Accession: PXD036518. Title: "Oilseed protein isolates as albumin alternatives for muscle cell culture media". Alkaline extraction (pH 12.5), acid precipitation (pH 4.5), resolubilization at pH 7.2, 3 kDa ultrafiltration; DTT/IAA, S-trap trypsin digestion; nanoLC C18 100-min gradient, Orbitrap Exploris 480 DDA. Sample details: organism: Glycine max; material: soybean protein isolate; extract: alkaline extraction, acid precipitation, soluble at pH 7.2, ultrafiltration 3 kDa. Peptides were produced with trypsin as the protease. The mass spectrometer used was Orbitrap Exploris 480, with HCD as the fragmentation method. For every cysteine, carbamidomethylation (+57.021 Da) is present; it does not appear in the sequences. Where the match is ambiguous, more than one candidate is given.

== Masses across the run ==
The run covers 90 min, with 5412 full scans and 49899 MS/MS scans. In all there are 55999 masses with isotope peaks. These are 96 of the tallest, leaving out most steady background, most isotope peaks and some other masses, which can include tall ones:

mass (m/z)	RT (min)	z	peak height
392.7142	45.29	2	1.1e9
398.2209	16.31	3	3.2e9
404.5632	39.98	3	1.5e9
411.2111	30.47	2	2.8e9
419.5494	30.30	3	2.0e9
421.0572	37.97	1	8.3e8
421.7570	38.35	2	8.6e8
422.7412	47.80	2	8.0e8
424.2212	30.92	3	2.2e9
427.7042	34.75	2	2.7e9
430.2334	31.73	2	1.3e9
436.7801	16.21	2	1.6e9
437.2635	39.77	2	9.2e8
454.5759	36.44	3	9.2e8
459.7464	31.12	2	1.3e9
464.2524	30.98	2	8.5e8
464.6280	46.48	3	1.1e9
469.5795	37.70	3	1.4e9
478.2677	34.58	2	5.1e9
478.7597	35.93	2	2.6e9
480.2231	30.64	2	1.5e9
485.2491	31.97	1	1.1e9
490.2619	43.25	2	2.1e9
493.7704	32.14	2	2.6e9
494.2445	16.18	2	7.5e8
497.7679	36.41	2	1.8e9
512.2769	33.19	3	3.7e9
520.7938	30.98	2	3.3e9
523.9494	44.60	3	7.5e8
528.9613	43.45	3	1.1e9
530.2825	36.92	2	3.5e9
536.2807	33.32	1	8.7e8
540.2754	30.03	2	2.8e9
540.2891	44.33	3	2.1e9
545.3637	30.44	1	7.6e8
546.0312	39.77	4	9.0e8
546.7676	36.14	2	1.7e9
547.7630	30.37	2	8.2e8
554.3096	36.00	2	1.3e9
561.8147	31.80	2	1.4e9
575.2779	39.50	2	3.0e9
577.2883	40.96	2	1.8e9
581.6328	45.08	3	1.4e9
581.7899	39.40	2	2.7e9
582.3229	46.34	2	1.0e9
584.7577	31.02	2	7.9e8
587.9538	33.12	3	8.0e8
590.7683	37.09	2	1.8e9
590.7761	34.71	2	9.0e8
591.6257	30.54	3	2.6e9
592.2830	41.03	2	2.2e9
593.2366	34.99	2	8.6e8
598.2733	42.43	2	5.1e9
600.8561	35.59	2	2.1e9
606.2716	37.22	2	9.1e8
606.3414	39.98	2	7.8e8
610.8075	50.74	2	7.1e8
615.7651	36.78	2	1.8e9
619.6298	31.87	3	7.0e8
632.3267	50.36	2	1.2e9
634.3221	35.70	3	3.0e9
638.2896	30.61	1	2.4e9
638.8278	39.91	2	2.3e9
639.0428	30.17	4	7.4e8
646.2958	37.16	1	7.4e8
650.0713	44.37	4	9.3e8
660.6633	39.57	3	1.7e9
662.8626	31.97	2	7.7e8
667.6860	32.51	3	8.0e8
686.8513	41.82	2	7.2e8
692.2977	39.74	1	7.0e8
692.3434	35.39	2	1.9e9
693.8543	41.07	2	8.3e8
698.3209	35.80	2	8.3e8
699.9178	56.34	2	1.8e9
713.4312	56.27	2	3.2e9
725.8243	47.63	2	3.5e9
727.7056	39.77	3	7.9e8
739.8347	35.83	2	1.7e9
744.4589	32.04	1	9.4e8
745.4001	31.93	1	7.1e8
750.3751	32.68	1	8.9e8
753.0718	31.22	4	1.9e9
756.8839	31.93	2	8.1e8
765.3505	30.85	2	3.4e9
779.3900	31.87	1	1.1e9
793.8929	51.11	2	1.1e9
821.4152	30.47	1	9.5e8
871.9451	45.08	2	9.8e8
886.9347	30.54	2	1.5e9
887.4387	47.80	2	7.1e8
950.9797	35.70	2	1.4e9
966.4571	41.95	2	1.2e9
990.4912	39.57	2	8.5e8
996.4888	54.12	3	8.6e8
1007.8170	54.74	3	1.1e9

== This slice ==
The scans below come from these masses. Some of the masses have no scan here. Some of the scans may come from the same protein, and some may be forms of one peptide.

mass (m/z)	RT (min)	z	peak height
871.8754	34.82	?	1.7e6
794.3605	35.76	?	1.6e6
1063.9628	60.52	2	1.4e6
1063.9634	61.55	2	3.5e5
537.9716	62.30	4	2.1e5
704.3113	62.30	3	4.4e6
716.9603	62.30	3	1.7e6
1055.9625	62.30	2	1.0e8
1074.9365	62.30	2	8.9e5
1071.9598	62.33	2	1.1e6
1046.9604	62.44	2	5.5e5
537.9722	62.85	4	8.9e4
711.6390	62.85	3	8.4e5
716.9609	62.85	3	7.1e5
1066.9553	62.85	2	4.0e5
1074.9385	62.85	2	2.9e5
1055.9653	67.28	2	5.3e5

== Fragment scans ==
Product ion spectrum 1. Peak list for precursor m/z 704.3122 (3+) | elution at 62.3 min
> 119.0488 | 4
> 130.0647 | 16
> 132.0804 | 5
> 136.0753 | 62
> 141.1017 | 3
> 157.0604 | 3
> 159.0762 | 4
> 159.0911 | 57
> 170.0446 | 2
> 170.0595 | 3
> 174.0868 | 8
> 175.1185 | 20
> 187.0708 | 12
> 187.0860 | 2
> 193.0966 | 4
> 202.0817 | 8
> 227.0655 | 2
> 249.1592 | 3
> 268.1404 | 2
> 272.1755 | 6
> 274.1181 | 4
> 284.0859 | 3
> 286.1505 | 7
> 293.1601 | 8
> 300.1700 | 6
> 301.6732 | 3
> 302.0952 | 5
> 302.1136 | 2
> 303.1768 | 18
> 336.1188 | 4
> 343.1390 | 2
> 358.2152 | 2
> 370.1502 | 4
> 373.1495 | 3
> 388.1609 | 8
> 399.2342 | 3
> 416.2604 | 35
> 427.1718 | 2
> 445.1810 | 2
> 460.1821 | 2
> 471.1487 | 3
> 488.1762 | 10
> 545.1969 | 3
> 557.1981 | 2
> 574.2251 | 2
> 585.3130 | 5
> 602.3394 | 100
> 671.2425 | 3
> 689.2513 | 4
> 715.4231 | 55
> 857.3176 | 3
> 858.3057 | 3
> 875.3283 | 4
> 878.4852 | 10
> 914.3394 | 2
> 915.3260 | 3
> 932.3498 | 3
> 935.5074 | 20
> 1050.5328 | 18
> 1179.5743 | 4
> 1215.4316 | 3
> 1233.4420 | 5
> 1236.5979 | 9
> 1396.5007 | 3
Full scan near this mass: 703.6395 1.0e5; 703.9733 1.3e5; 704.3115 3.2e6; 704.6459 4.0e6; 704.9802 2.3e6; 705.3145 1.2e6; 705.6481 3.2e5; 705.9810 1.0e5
Match: NSWGEDWGEDGYIWIQR, confident
Source protein: a variant or close relative of P34 probable thiol protease (P22895)
Peak annotations: 602.3394 [y4]; 136.0753 [immonium Y]; 159.0911 [immonium W]; 715.4231 [y5]; 416.2604 [y3]; 935.5074 [y7]; 175.1185 [y1]; 1050.5328 [y8]; 303.1768 [y2]; 187.0708 [int GE]; 488.1762 [int WGED]; 878.4852 [y6]; 1236.5979 [y10]; 174.0868 [a2]; 202.0817 [b2]; 293.1601 [y4-NH3++]; 388.1609 [b3]; 286.1505 [y2-NH3]; 272.1755 [int IW-CO]; 300.1700 [int IW]; 585.3130 [y4-NH3]; 302.0952 [int GED]; 1233.4420 [b11]; 274.1181 [int SW]; 689.2513 [b6]; 370.1502 [b3-H2O]; 875.3283 [b7]; 159.0762 [int GE-CO]; 336.1188 [int DGY]; 1179.5743 [y9]; 373.1495 [int WGE]; 1215.4316 [b11-H2O]; 301.6732 [y4++]; 1396.5007 [b12]; 932.3498 [b8]; 399.2342 [y3-NH3]; 858.3057 [b7-NH3]; 915.3260 [b8-NH3]; 284.0859 [int GED-H2O]; 857.3176 [b7-H2O]; 671.2425 [b6-H2O]; 574.2251 [b5]; 557.1981 [b5-NH3]; 302.1136 [int DW]; 427.1718 [b4-H2O]; 358.2152 [y5++]; 460.1821 [int SWGE]; 914.3394 [b8-H2O]; 445.1810 [b4]

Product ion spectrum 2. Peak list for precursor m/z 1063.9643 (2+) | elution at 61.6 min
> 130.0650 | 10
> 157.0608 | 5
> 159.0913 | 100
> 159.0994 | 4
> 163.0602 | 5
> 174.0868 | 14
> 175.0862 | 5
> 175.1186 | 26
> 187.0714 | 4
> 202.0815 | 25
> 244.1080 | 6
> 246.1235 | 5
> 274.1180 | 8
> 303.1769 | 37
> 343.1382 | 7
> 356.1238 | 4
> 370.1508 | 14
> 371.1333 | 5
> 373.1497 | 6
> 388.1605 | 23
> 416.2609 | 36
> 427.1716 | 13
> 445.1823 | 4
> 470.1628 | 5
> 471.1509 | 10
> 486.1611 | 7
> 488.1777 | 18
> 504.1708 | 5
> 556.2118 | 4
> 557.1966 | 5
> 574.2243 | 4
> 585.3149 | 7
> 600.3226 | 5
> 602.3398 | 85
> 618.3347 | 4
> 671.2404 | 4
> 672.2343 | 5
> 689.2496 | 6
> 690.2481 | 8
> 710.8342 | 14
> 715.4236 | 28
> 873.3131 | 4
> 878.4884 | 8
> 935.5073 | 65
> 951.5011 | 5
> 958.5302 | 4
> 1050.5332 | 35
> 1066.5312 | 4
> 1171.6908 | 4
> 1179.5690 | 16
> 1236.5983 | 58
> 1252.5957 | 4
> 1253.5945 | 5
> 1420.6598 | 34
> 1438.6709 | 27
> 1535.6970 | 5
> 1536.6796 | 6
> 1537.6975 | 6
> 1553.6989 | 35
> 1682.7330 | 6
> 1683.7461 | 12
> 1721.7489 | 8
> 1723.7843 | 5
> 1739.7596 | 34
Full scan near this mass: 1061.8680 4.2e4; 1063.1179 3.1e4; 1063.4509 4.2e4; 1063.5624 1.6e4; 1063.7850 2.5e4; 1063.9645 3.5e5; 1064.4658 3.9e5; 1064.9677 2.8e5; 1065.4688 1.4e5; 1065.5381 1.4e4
Against scan 1, the neutral mass is about 16.00 Da heavier. The peaks in common include that scan's y3, y4, y5, y6, y7, y8, y9 and y10.
Match: NSWGEDW(+15.99)GEDGYIWIQR, leaning
Source protein: a variant or close relative of P34 probable thiol protease (P22895), if the peptide is right
Peak annotations: 159.0913 [immonium W]; 602.3398 [y4]; 935.5073 [y7]; 1236.5983 [y10]; 303.1769 [y2]; 416.2609 [y3]; 1553.6989 [y12]; 1050.5332 [y8]; 1420.6598 [y11-H2O]; 1739.7596 [y14]; 715.4236 [y5]; 1438.6709 [y11]; 175.1186 [y1]; 202.0815 [b2]; 388.1605 [b3]; 488.1777 [int WGED]; 1179.5690 [y9]; 174.0868 [a2]; 370.1508 [b3-H2O]; 710.8342 [y11-H2O++]; 427.1716 [b4-H2O]; 1683.7461 [y13 13C]; 274.1180 [int SW]; 1721.7489 [y14-H2O]; 878.4884 [y6]; 585.3149 [y4-NH3]; 373.1497 [int WGE]; 1682.7330 [y13]; 244.1080 [int WG]; 689.2496 [b6]; 1536.6796 [y12-NH3]; 557.1966 [b5-NH3]; 246.1235 [int SW-CO]; 1535.6970 [y12-H2O]; 371.1333 [b3-NH3]; 504.1708 [int GEDW(+15.99)]; 556.2118 [b5-H2O]; 445.1823 [b4]; 187.0714 [int GE]; 873.3131 [b7-H2O]; 671.2404 [b6-H2O]; 574.2243 [b5]

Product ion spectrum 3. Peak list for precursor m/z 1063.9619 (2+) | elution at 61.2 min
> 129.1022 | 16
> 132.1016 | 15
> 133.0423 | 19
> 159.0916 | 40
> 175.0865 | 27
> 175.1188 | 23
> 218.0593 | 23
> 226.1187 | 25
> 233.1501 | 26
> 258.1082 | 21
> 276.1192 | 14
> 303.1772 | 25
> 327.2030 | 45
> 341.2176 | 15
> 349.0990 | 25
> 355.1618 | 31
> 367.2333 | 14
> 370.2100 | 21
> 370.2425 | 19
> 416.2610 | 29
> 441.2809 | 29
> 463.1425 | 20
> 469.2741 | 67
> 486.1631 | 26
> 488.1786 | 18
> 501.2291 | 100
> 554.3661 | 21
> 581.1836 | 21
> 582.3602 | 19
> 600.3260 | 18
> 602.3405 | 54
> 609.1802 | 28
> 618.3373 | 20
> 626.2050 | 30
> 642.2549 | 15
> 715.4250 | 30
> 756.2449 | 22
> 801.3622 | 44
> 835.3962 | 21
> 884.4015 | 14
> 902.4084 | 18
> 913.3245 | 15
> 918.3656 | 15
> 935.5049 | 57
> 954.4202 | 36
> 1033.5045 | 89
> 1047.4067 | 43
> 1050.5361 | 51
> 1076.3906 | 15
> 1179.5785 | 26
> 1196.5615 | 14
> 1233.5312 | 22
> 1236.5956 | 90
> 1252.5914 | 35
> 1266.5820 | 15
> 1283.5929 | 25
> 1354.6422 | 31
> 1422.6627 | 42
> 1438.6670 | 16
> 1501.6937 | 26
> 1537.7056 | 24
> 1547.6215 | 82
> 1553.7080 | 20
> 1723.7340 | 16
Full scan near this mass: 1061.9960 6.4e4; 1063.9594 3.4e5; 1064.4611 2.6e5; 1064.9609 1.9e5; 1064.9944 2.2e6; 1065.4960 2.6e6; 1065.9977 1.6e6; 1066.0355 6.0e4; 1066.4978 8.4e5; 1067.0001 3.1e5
Against scan 1, the neutral mass is about 15.99 Da heavier. The peaks in common include scan 1's y2, y3, y4, y5, y7, y8, y9 and y10.
Match: NSW(+15.99)GEDWGEDGYIWIQR, tentative / NSWGEDW(+15.99)GEDGYIWIQR, doubtful
The doubt is over which residue is modified.
Source protein: a variant or close relative of P34 probable thiol protease (P22895), if the peptide is right
Peak annotations (top candidate): 1236.5956 [y10]; 1033.5045 [y8-NH3]; 935.5049 [y7]; 602.3405 [y4]; 1050.5361 [y8]; 159.0916 [immonium W]; 954.4202 [y15-H2O++]; 715.4250 [y5]; 416.2610 [y3]; 1179.5785 [y9]; 303.1772 [y2]; 1537.7056 [y12]; 175.1188 [y1]; 488.1786 [int GEDW]

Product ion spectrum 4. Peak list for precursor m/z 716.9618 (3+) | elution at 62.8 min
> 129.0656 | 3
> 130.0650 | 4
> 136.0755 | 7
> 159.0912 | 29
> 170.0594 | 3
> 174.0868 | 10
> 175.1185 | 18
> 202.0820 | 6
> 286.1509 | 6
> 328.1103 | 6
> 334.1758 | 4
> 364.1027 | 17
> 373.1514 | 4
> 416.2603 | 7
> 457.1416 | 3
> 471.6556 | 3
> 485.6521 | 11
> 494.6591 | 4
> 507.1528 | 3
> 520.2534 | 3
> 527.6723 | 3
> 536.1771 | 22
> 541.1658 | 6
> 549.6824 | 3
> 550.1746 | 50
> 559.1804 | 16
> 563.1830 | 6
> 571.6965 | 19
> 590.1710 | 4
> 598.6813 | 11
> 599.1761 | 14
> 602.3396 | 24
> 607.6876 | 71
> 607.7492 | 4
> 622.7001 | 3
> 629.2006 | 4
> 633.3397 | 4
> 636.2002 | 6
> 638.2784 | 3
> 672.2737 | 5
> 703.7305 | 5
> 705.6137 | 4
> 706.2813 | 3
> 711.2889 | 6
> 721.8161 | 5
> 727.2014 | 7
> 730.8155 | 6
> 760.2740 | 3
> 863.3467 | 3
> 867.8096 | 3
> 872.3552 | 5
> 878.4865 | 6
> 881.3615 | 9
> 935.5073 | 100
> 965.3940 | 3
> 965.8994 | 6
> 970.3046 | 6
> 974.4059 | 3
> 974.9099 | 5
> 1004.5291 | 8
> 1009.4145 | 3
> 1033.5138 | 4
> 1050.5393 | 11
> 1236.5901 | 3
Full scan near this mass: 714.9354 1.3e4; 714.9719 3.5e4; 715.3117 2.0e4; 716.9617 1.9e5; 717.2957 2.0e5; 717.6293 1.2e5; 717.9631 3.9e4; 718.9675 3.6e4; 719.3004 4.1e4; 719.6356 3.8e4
Compared with scan 1, the neutral mass is about 37.95 Da heavier. Recurring here: scan 1's b2, y1, y3, y4, y6, y7, y8 and y10. Moved by the same mass: that scan's b6 to 727.2014, b8 to 970.3046.
Match: NSWGEDWGEDGYIWIQR and a calcium ion in place of two protons (+37.947 Da), position not fixed by the fragments, fairly confident
Source protein: a variant or close relative of P34 probable thiol protease (P22895)
Peak annotations: 935.5073 [y7]; 159.0912 [immonium W]; 602.3396 [y4]; 175.1185 [y1]; 1050.5393 [y8]; 174.0868 [a2]; 881.3615 [y14++]; 727.2014 [b6]; 136.0755 [immonium Y]; 416.2603 [y3]; 878.4865 [y6]; 711.2889 [precursor-NH3+++]; 965.8994 [y15-H2O++ 13C]; 286.1509 [y2-NH3]; 970.3046 [b8]; 202.0820 [b2]; 872.3552 [y14-H2O++]; 974.9099 [y15++ 13C]; 1033.5138 [y8-NH3]; 373.1514 [int WGE]; 334.1758 [int GYI]; 974.4059 [y15++]; 965.3940 [y15-H2O++]; 1236.5901 [y10]; 520.2534 [int GYIW]

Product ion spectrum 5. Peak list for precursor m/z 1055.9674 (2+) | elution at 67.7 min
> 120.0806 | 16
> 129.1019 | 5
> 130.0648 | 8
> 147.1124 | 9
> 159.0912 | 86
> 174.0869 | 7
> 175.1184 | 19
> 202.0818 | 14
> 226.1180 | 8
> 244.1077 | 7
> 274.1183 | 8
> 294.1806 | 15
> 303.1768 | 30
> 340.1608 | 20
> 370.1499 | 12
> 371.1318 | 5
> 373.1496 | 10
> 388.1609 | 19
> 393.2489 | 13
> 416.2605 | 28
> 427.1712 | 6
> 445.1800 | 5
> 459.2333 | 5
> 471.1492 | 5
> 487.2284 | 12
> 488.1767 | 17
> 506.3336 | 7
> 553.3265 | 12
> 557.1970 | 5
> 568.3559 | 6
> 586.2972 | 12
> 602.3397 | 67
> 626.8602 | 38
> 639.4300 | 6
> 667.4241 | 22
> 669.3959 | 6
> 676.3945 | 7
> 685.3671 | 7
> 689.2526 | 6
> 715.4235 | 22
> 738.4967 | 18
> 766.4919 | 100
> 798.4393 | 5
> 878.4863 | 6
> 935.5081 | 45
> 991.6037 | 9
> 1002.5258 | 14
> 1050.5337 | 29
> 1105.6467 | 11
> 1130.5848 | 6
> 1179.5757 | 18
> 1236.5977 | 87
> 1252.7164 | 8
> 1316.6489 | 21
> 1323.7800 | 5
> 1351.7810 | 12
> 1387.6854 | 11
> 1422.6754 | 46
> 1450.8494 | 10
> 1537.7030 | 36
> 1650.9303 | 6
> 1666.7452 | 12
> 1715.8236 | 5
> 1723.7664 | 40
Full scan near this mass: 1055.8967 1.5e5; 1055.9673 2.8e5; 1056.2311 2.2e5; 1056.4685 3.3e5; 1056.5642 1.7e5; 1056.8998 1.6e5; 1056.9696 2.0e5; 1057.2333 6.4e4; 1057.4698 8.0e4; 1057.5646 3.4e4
Same neutral mass as scan 1, at another charge, but 5 min later. Shared peaks include scan 1's y3, y4, y5, y6, y7, y8, y9 and y10.
Match: NSWGEDWGEDGYIWIQR, confident
Source protein: a variant or close relative of P34 probable thiol protease (P22895)
Peak annotations: 1236.5977 [y10]; 159.0912 [immonium W]; 602.3397 [y4]; 1422.6754 [y11]; 935.5081 [y7]; 1723.7664 [y14]; 1537.7030 [y12]; 303.1768 [y2]; 1050.5337 [y8]; 416.2605 [y3]; 715.4235 [y5]; 388.1609 [b3]; 175.1184 [y1]; 1179.5757 [y9]; 488.1767 [int WGED]; 202.0818 [b2]; 370.1499 [b3-H2O]; 1666.7452 [y13]; 373.1496 [int WGE]; 274.1183 [int SW]; 244.1077 [int WG]; 174.0869 [a2]; 427.1712 [b4-H2O]; 878.4863 [y6]; 689.2526 [b6]; 445.1800 [b4]; 371.1318 [b3-NH3]; 557.1970 [b5-NH3]

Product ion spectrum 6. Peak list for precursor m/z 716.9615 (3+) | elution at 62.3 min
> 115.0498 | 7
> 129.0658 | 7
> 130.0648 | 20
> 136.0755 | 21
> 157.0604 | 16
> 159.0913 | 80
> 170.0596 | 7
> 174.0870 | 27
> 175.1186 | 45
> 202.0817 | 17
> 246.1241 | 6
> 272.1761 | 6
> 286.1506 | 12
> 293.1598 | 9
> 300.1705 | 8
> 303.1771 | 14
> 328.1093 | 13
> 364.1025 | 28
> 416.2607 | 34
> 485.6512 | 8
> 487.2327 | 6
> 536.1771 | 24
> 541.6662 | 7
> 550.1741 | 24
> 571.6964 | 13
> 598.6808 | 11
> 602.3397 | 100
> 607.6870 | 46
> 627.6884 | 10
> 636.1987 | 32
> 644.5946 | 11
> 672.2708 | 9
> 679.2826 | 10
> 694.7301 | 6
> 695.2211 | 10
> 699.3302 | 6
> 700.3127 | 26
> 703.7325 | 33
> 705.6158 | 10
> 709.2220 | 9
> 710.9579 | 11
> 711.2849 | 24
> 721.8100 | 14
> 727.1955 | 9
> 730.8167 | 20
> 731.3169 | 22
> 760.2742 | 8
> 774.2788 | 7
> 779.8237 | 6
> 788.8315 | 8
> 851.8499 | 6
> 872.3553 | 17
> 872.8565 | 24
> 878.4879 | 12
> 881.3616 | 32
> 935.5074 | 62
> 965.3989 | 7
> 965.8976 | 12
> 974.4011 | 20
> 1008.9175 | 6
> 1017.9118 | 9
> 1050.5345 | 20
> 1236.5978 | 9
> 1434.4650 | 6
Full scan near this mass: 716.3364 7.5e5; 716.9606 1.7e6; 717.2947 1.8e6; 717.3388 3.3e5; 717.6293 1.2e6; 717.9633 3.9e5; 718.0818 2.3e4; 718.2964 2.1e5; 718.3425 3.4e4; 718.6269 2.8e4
The same precursor as scan 4. A modification may sit on another residue here, which would move the fragments between the two sites. The peaks in common include that scan's y3, y4, y6, y7, y8, y10, y14++ and y15++.
Match: NSWGEDWGEDGYIWIQR with a calcium ion in place of two protons (+37.947 Da) (unlocalised), fairly confident
Source protein: a variant or close relative of P34 probable thiol protease (P22895)
Peak annotations: 602.3397 [y4]; 159.0913 [immonium W]; 935.5074 [y7]; 175.1186 [y1]; 416.2607 [y3]; 881.3616 [y14++]; 174.0870 [a2]; 872.8565 [y14-H2O++ 13C]; 711.2849 [precursor-NH3+++]; 136.0755 [immonium Y]; 1050.5345 [y8]; 974.4011 [y15++]; 872.3553 [y14-H2O++]; 202.0817 [b2]; 303.1771 [y2]; 286.1506 [y2-NH3]; 878.4879 [y6]; 965.8976 [y15-H2O++ 13C]; 710.9579 [precursor-H2O+++]; 727.1955 [b6]; 1017.9118 [y16++]; 1236.5978 [y10]; 293.1598 [y4-NH3++]; 300.1705 [int IW]; 965.3989 [y15-H2O++]; 272.1761 [int IW-CO]; 1008.9175 [y16-H2O++]

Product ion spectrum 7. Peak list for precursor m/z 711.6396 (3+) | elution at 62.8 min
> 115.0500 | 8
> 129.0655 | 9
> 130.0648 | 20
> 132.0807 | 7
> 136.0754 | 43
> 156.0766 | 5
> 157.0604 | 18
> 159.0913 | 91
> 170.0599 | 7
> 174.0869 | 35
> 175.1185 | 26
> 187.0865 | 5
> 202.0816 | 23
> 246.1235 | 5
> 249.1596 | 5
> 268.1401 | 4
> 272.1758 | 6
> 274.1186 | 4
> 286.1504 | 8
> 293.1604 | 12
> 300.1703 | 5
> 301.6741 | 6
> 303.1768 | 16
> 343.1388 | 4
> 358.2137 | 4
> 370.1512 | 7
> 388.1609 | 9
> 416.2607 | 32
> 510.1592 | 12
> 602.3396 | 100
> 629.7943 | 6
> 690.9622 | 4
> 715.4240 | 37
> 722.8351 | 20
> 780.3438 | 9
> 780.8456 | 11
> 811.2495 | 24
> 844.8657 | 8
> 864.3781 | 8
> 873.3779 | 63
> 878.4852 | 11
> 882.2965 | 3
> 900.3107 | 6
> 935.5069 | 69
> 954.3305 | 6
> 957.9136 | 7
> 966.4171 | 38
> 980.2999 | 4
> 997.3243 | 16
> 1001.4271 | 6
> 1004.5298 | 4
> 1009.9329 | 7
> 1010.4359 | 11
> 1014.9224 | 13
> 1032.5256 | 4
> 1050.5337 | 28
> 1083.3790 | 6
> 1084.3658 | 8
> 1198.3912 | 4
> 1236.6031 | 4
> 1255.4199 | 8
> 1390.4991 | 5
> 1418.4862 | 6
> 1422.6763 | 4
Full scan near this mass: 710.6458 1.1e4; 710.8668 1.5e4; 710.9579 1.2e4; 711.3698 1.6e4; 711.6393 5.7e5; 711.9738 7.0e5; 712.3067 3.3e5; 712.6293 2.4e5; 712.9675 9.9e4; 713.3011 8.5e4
Against scan 5, the neutral mass is about 21.98 Da heavier. Recurring here: scan 5's y3, y4, y5, y6, y7, y8, y10 and y11.
Match: NSWGEDWGEDGYIWIQR with a sodium ion in place of a proton (+21.982 Da); the site is not settled, fairly confident
Source protein: a variant or close relative of P34 probable thiol protease (P22895)
Peak annotations: 602.3396 [y4]; 159.0913 [immonium W]; 935.5069 [y7]; 873.3779 [y14++]; 136.0754 [immonium Y]; 966.4171 [y15++]; 715.4240 [y5]; 174.0869 [a2]; 416.2607 [y3]; 1050.5337 [y8]; 175.1185 [y1]; 202.0816 [b2]; 303.1768 [y2]; 510.1592 [int WGED(+21.98)]; 293.1604 [y4-NH3++]; 780.8456 [y12++ 13C]; 1010.4359 [y16++ 13C]; 878.4852 [y6]; 388.1609 [b3]; 780.3438 [y12++]; 1255.4199 [b11]; 864.3781 [y14-H2O++]; 844.8657 [y13++]; 286.1504 [y2-NH3]; 370.1512 [b3-H2O]; 1009.9329 [y16++]; 1083.3790 [b9]; 954.3305 [b8]; 272.1758 [int IW-CO]; 1418.4862 [b12]; 1001.4271 [y16-NH3++]; 301.6741 [y4++]; 300.1703 [int IW]; 1390.4991 [a12]; 246.1235 [int SW-CO]; 274.1186 [int SW]; 1236.6031 [y10]; 1032.5256 [y8-H2O]; 1422.6763 [y11]; 1198.3912 [b10]; 358.2137 [y5++]

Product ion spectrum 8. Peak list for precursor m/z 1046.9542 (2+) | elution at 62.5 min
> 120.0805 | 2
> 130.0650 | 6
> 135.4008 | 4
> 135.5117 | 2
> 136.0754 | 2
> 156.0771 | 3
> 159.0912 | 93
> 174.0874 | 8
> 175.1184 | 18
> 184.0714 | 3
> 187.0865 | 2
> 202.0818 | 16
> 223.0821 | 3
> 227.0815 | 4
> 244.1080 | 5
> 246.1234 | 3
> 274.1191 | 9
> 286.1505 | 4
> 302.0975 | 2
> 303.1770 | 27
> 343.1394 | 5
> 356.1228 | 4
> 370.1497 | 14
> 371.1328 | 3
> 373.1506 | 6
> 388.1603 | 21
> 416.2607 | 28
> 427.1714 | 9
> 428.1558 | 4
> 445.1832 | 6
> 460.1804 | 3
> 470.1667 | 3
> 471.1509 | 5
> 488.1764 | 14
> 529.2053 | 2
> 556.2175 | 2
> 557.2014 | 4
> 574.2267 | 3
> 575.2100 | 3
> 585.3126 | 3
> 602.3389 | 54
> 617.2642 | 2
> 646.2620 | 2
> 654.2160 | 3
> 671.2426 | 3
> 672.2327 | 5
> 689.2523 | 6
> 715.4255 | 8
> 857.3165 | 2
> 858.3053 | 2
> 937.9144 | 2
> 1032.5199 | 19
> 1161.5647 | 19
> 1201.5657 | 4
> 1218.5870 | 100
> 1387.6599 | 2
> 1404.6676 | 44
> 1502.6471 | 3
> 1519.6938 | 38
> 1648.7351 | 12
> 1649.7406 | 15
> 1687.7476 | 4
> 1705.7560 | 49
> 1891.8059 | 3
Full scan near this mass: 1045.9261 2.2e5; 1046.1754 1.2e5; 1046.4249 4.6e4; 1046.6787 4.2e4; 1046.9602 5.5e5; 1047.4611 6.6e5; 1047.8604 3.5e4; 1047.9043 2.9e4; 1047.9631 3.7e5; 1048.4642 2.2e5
Against scan 1, this peptide measures about 18.02 Da lighter. Shared peaks include scan 1's b4, b5, b6, y1, y2, y3, y4 and y5. Moved by the same mass: that scan's y8 to 1032.5199, y9 to 1161.5647, y10 to 1218.5870.
Match: NSWGEDWGED(-18.01)GYIWIQR, fairly confident
Source protein: a variant or close relative of P34 probable thiol protease (P22895)
Peak annotations: 1218.5870 [y10]; 159.0912 [immonium W]; 602.3389 [y4]; 1705.7560 [y14]; 1404.6676 [y11]; 1519.6938 [y12]; 416.2607 [y3]; 303.1770 [y2]; 388.1603 [b3]; 1161.5647 [y9]; 1032.5199 [y8]; 175.1184 [y1]; 202.0818 [b2]; 1649.7406 [y13 13C]; 488.1764 [int WGED]; 370.1497 [b3-H2O]; 1648.7351 [y13]; 274.1191 [int SW]; 427.1714 [b4-H2O]; 715.4255 [y5]; 174.0874 [a2]; 689.2523 [b6]; 373.1506 [int WGE]; 445.1832 [b4]; 244.1080 [int WG]; 1201.5657 [y10-NH3]; 1687.7476 [y14-H2O]; 557.2014 [b5-NH3]; 286.1505 [y2-NH3]; 428.1558 [b4-NH3]; 585.3126 [y4-NH3]; 371.1328 [b3-NH3]; 460.1804 [int SWGE]; 246.1234 [int SW-CO]; 574.2267 [b5]; 671.2426 [b6-H2O]; 470.1667 [int WGED(-18.01)]; 184.0714 [b2-H2O]; 302.0975 [int GED]; 857.3165 [b7-H2O]; 858.3053 [b7-NH3]; 556.2175 [b5-H2O]; 937.9144 [y15-NH3++]; 136.0754 [immonium Y]

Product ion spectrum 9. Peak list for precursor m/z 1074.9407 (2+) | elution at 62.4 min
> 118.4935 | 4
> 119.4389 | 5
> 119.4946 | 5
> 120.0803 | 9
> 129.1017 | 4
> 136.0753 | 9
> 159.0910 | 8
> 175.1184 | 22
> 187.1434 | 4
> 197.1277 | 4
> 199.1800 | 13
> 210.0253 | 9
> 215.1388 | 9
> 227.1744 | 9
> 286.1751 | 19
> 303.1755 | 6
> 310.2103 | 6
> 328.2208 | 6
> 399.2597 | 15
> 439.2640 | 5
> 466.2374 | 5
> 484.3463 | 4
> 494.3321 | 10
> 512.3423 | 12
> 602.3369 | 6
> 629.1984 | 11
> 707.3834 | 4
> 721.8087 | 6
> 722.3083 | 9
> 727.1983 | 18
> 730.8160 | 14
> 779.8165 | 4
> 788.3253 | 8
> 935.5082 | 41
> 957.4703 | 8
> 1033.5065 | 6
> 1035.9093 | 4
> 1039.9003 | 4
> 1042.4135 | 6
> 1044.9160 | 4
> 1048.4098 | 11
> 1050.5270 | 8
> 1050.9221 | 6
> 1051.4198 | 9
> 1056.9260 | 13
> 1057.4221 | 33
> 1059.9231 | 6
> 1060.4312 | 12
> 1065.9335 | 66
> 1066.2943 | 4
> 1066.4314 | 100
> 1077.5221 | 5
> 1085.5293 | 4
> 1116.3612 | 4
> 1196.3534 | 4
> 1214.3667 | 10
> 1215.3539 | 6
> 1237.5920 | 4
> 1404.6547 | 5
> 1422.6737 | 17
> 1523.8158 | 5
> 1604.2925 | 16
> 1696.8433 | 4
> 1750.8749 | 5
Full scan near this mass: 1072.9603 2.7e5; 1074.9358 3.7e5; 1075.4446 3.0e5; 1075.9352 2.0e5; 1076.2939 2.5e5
Match: NSWGEDWGEDGYIWIQR + a potassium ion in place of a proton (+37.956 Da) (site open), tentative
Source protein: a variant or close relative of P34 probable thiol protease (P22895), if the peptide is right
Peak annotations: 1066.4314 [precursor-NH3++]; 1065.9335 [precursor-H2O++]; 935.5082 [y7]; 175.1184 [y1]; 727.1983 [b6]; 1422.6737 [y11]; 1214.3667 [b10]; 136.0753 [immonium Y]; 1050.5270 [y8]; 159.0910 [immonium W]; 602.3369 [y4]; 1033.5065 [y8-NH3]; 303.1755 [y2]; 1404.6547 [y11-H2O]; 1196.3534 [b10-H2O]

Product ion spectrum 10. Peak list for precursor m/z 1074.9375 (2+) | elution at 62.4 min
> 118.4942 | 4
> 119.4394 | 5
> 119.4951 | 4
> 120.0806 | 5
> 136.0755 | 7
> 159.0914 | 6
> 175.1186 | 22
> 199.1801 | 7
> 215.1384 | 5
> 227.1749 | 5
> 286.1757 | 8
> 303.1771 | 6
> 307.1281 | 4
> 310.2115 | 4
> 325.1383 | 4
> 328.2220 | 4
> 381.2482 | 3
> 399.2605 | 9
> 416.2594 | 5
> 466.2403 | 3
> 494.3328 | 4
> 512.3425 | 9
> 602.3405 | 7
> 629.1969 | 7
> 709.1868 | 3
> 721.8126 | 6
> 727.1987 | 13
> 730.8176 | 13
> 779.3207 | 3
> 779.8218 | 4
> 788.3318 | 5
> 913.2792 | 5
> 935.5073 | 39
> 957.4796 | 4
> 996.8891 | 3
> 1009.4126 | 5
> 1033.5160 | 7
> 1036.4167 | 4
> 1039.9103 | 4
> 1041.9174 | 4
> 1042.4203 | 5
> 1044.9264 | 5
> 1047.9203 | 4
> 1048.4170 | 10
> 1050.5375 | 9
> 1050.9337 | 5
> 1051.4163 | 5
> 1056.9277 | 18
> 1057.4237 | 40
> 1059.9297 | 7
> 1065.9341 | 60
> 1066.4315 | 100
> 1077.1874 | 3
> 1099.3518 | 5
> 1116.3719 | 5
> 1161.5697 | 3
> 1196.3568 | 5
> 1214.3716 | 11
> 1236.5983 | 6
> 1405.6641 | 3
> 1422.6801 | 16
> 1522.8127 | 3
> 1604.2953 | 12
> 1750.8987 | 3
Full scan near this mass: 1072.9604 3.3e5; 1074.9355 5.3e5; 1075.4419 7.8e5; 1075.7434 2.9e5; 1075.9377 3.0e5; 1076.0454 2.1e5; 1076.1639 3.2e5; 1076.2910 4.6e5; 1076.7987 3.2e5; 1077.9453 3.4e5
Same neutral mass as scan 6, at another charge and at about the same time. A modification may sit on another residue here, which would move the fragments between the two sites. Recurring here: scan 6's b6, y1, y2, y3, y4, y7, y8 and y10.
Match: NSWGEDWGEDGYIWIQR with a calcium ion in place of two protons (+37.947 Da); the site is not settled, fairly confident
Source protein: a variant or close relative of P34 probable thiol protease (P22895)
Peak annotations: 1066.4315 [precursor-NH3++]; 1065.9341 [precursor-H2O++]; 935.5073 [y7]; 175.1186 [y1]; 1422.6801 [y11]; 727.1987 [b6]; 1214.3716 [b10]; 1050.5375 [y8]; 602.3405 [y4]; 1033.5160 [y8-NH3]; 136.0755 [immonium Y]; 159.0914 [immonium W]; 303.1771 [y2]; 1236.5983 [y10]; 1196.3568 [b10-H2O]; 416.2594 [y3]; 1099.3518 [b9]; 913.2792 [b7]; 1009.4126 [y16-NH3++]; 709.1868 [b6-H2O]; 1161.5697 [y9-H2O]; 1405.6641 [y11-NH3]

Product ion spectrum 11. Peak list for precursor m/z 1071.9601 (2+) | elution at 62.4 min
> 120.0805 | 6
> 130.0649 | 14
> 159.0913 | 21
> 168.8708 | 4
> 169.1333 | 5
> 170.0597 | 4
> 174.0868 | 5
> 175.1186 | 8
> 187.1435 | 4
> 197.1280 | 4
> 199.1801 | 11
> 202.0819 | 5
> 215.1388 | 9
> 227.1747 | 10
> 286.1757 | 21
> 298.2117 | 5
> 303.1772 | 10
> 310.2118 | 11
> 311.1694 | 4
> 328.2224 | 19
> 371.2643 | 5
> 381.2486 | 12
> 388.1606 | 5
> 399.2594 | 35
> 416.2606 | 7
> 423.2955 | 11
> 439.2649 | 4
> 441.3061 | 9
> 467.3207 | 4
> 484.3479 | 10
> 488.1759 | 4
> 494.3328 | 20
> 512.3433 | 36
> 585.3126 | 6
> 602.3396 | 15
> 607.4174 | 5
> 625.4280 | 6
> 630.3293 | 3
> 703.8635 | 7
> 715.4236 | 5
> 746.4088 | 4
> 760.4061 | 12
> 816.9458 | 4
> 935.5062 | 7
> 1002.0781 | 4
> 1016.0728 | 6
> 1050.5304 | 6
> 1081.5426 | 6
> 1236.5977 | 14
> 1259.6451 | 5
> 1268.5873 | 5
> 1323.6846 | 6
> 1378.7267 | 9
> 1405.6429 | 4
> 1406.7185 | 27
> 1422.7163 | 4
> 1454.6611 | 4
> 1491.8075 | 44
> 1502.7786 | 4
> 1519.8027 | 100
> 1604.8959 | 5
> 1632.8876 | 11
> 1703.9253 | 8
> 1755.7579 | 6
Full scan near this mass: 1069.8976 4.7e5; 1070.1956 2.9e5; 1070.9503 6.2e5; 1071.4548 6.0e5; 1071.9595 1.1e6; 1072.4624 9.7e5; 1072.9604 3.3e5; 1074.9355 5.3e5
Relative to scan 5, this peptide measures about 31.99 Da heavier. The peaks in common include that scan's y1, y2, y3, y4, y5, y7, y8 and y10. Shifted by that mass: that scan's y11 to 1454.6611, y14 to 1755.7579.
Match: NSWGEDW(+31.99)GEDGYIWIQR, fairly confident
Source protein: a variant or close relative of P34 probable thiol protease (P22895)
Peak annotations: 159.0913 [immonium W]; 602.3396 [y4]; 1236.5977 [y10]; 303.1772 [y2]; 175.1186 [y1]; 935.5062 [y7]; 416.2606 [y3]; 585.3126 [y4-NH3]; 1050.5304 [y8]; 1755.7579 [y14]; 388.1606 [b3]; 202.0819 [b2]; 715.4236 [y5]; 174.0868 [a2]; 1454.6611 [y11]

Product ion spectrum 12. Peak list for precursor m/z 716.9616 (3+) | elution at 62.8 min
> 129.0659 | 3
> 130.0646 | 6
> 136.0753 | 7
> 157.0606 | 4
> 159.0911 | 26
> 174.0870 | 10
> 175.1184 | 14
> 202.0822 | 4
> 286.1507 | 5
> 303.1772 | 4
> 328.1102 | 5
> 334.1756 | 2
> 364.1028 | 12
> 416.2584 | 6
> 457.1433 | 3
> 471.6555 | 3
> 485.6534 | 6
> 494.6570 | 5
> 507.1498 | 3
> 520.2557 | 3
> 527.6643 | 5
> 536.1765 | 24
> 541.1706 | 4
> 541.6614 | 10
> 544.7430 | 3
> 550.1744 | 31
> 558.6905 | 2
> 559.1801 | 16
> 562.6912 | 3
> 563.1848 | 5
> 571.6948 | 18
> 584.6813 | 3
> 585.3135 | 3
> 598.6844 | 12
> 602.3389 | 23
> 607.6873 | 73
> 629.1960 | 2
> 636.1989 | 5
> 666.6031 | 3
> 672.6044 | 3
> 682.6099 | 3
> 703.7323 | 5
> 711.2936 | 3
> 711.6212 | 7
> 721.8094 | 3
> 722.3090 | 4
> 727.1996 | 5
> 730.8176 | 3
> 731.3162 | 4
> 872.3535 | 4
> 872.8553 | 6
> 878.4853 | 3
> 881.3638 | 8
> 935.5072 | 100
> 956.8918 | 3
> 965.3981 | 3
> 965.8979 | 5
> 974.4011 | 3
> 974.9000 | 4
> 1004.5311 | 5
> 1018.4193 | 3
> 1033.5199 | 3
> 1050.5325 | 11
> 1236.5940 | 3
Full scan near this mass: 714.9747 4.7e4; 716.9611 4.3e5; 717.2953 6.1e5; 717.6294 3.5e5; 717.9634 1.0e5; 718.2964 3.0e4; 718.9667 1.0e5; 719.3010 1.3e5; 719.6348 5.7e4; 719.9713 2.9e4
The same precursor as scan 6. A modification may sit on another residue here, which would move the fragments between the two sites. Shared peaks include scan 6's y3, y4, y6, y7, y8, y10, y14++ and y15++.
Match: NSWGEDWGEDGYIWIQR with a calcium ion in place of two protons (+37.947 Da) (unlocalised), fairly confident
Source protein: a variant or close relative of P34 probable thiol protease (P22895)
Peak annotations: 935.5072 [y7]; 159.0911 [immonium W]; 602.3389 [y4]; 175.1184 [y1]; 1050.5325 [y8]; 174.0870 [a2]; 881.3638 [y14++]; 136.0753 [immonium Y]; 416.2584 [y3]; 872.8553 [y14-NH3++]; 286.1507 [y2-NH3]; 965.8979 [y15-NH3++]; 727.1996 [b6]; 974.9000 [y15++ 13C]; 303.1772 [y2]; 202.0822 [b2]; 872.3535 [y14-H2O++]; 965.3981 [y15-H2O++]; 974.4011 [y15++]; 585.3135 [y4-NH3]; 878.4853 [y6]; 1033.5199 [y8-NH3]; 711.2936 [precursor-NH3+++]; 520.2557 [int GYIW]; 1236.5940 [y10]; 334.1756 [int GYI]

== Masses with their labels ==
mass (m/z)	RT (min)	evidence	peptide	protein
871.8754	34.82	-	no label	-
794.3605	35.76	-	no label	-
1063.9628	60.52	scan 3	NSW(+15.99)GEDWGEDGYIWIQR (uncertain)	a variant or close relative of P34 probable thiol protease (P22895), if the peptide is right
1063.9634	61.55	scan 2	NSWGEDW(+15.99)GEDGYIWIQR (uncertain)	a variant or close relative of P34 probable thiol protease (P22895), if the peptide is right
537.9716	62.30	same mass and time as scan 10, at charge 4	NSWGEDWGEDGYIWIQR + a calcium ion in place of two protons (+37.947 Da) (site open)	a variant or close relative of P34 probable thiol protease (P22895)
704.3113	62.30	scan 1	NSWGEDWGEDGYIWIQR	a variant or close relative of P34 probable thiol protease (P22895)
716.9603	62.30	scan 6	NSWGEDWGEDGYIWIQR and a calcium ion in place of two protons (+37.947 Da), position not fixed by the fragments	a variant or close relative of P34 probable thiol protease (P22895)
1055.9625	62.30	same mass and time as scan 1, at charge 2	NSWGEDWGEDGYIWIQR	a variant or close relative of P34 probable thiol protease (P22895)
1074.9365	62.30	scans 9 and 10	NSWGEDWGEDGYIWIQR with a calcium ion in place of two protons (+37.947 Da); the site is not settled	a variant or close relative of P34 probable thiol protease (P22895)
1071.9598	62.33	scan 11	NSWGEDW(+31.99)GEDGYIWIQR	a variant or close relative of P34 probable thiol protease (P22895)
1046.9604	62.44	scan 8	NSWGEDWGED(-18.01)GYIWIQR	a variant or close relative of P34 probable thiol protease (P22895)
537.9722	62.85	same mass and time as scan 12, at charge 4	NSWGEDWGEDGYIWIQR plus a calcium ion in place of two protons (+37.947 Da), site not determined	a variant or close relative of P34 probable thiol protease (P22895)
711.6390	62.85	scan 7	NSWGEDWGEDGYIWIQR + a sodium ion in place of a proton (+21.982 Da) (site open)	a variant or close relative of P34 probable thiol protease (P22895)
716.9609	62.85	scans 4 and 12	NSWGEDWGEDGYIWIQR with a calcium ion in place of two protons (+37.947 Da); the site is not settled	a variant or close relative of P34 probable thiol protease (P22895)
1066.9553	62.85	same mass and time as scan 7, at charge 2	NSWGEDWGEDGYIWIQR with a sodium ion in place of a proton (+21.982 Da); the site is not settled	a variant or close relative of P34 probable thiol protease (P22895)
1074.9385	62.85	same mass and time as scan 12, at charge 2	NSWGEDWGEDGYIWIQR and a calcium ion in place of two protons (+37.947 Da), position not fixed by the fragments	a variant or close relative of P34 probable thiol protease (P22895)
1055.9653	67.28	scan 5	NSWGEDWGEDGYIWIQR	a variant or close relative of P34 probable thiol protease (P22895)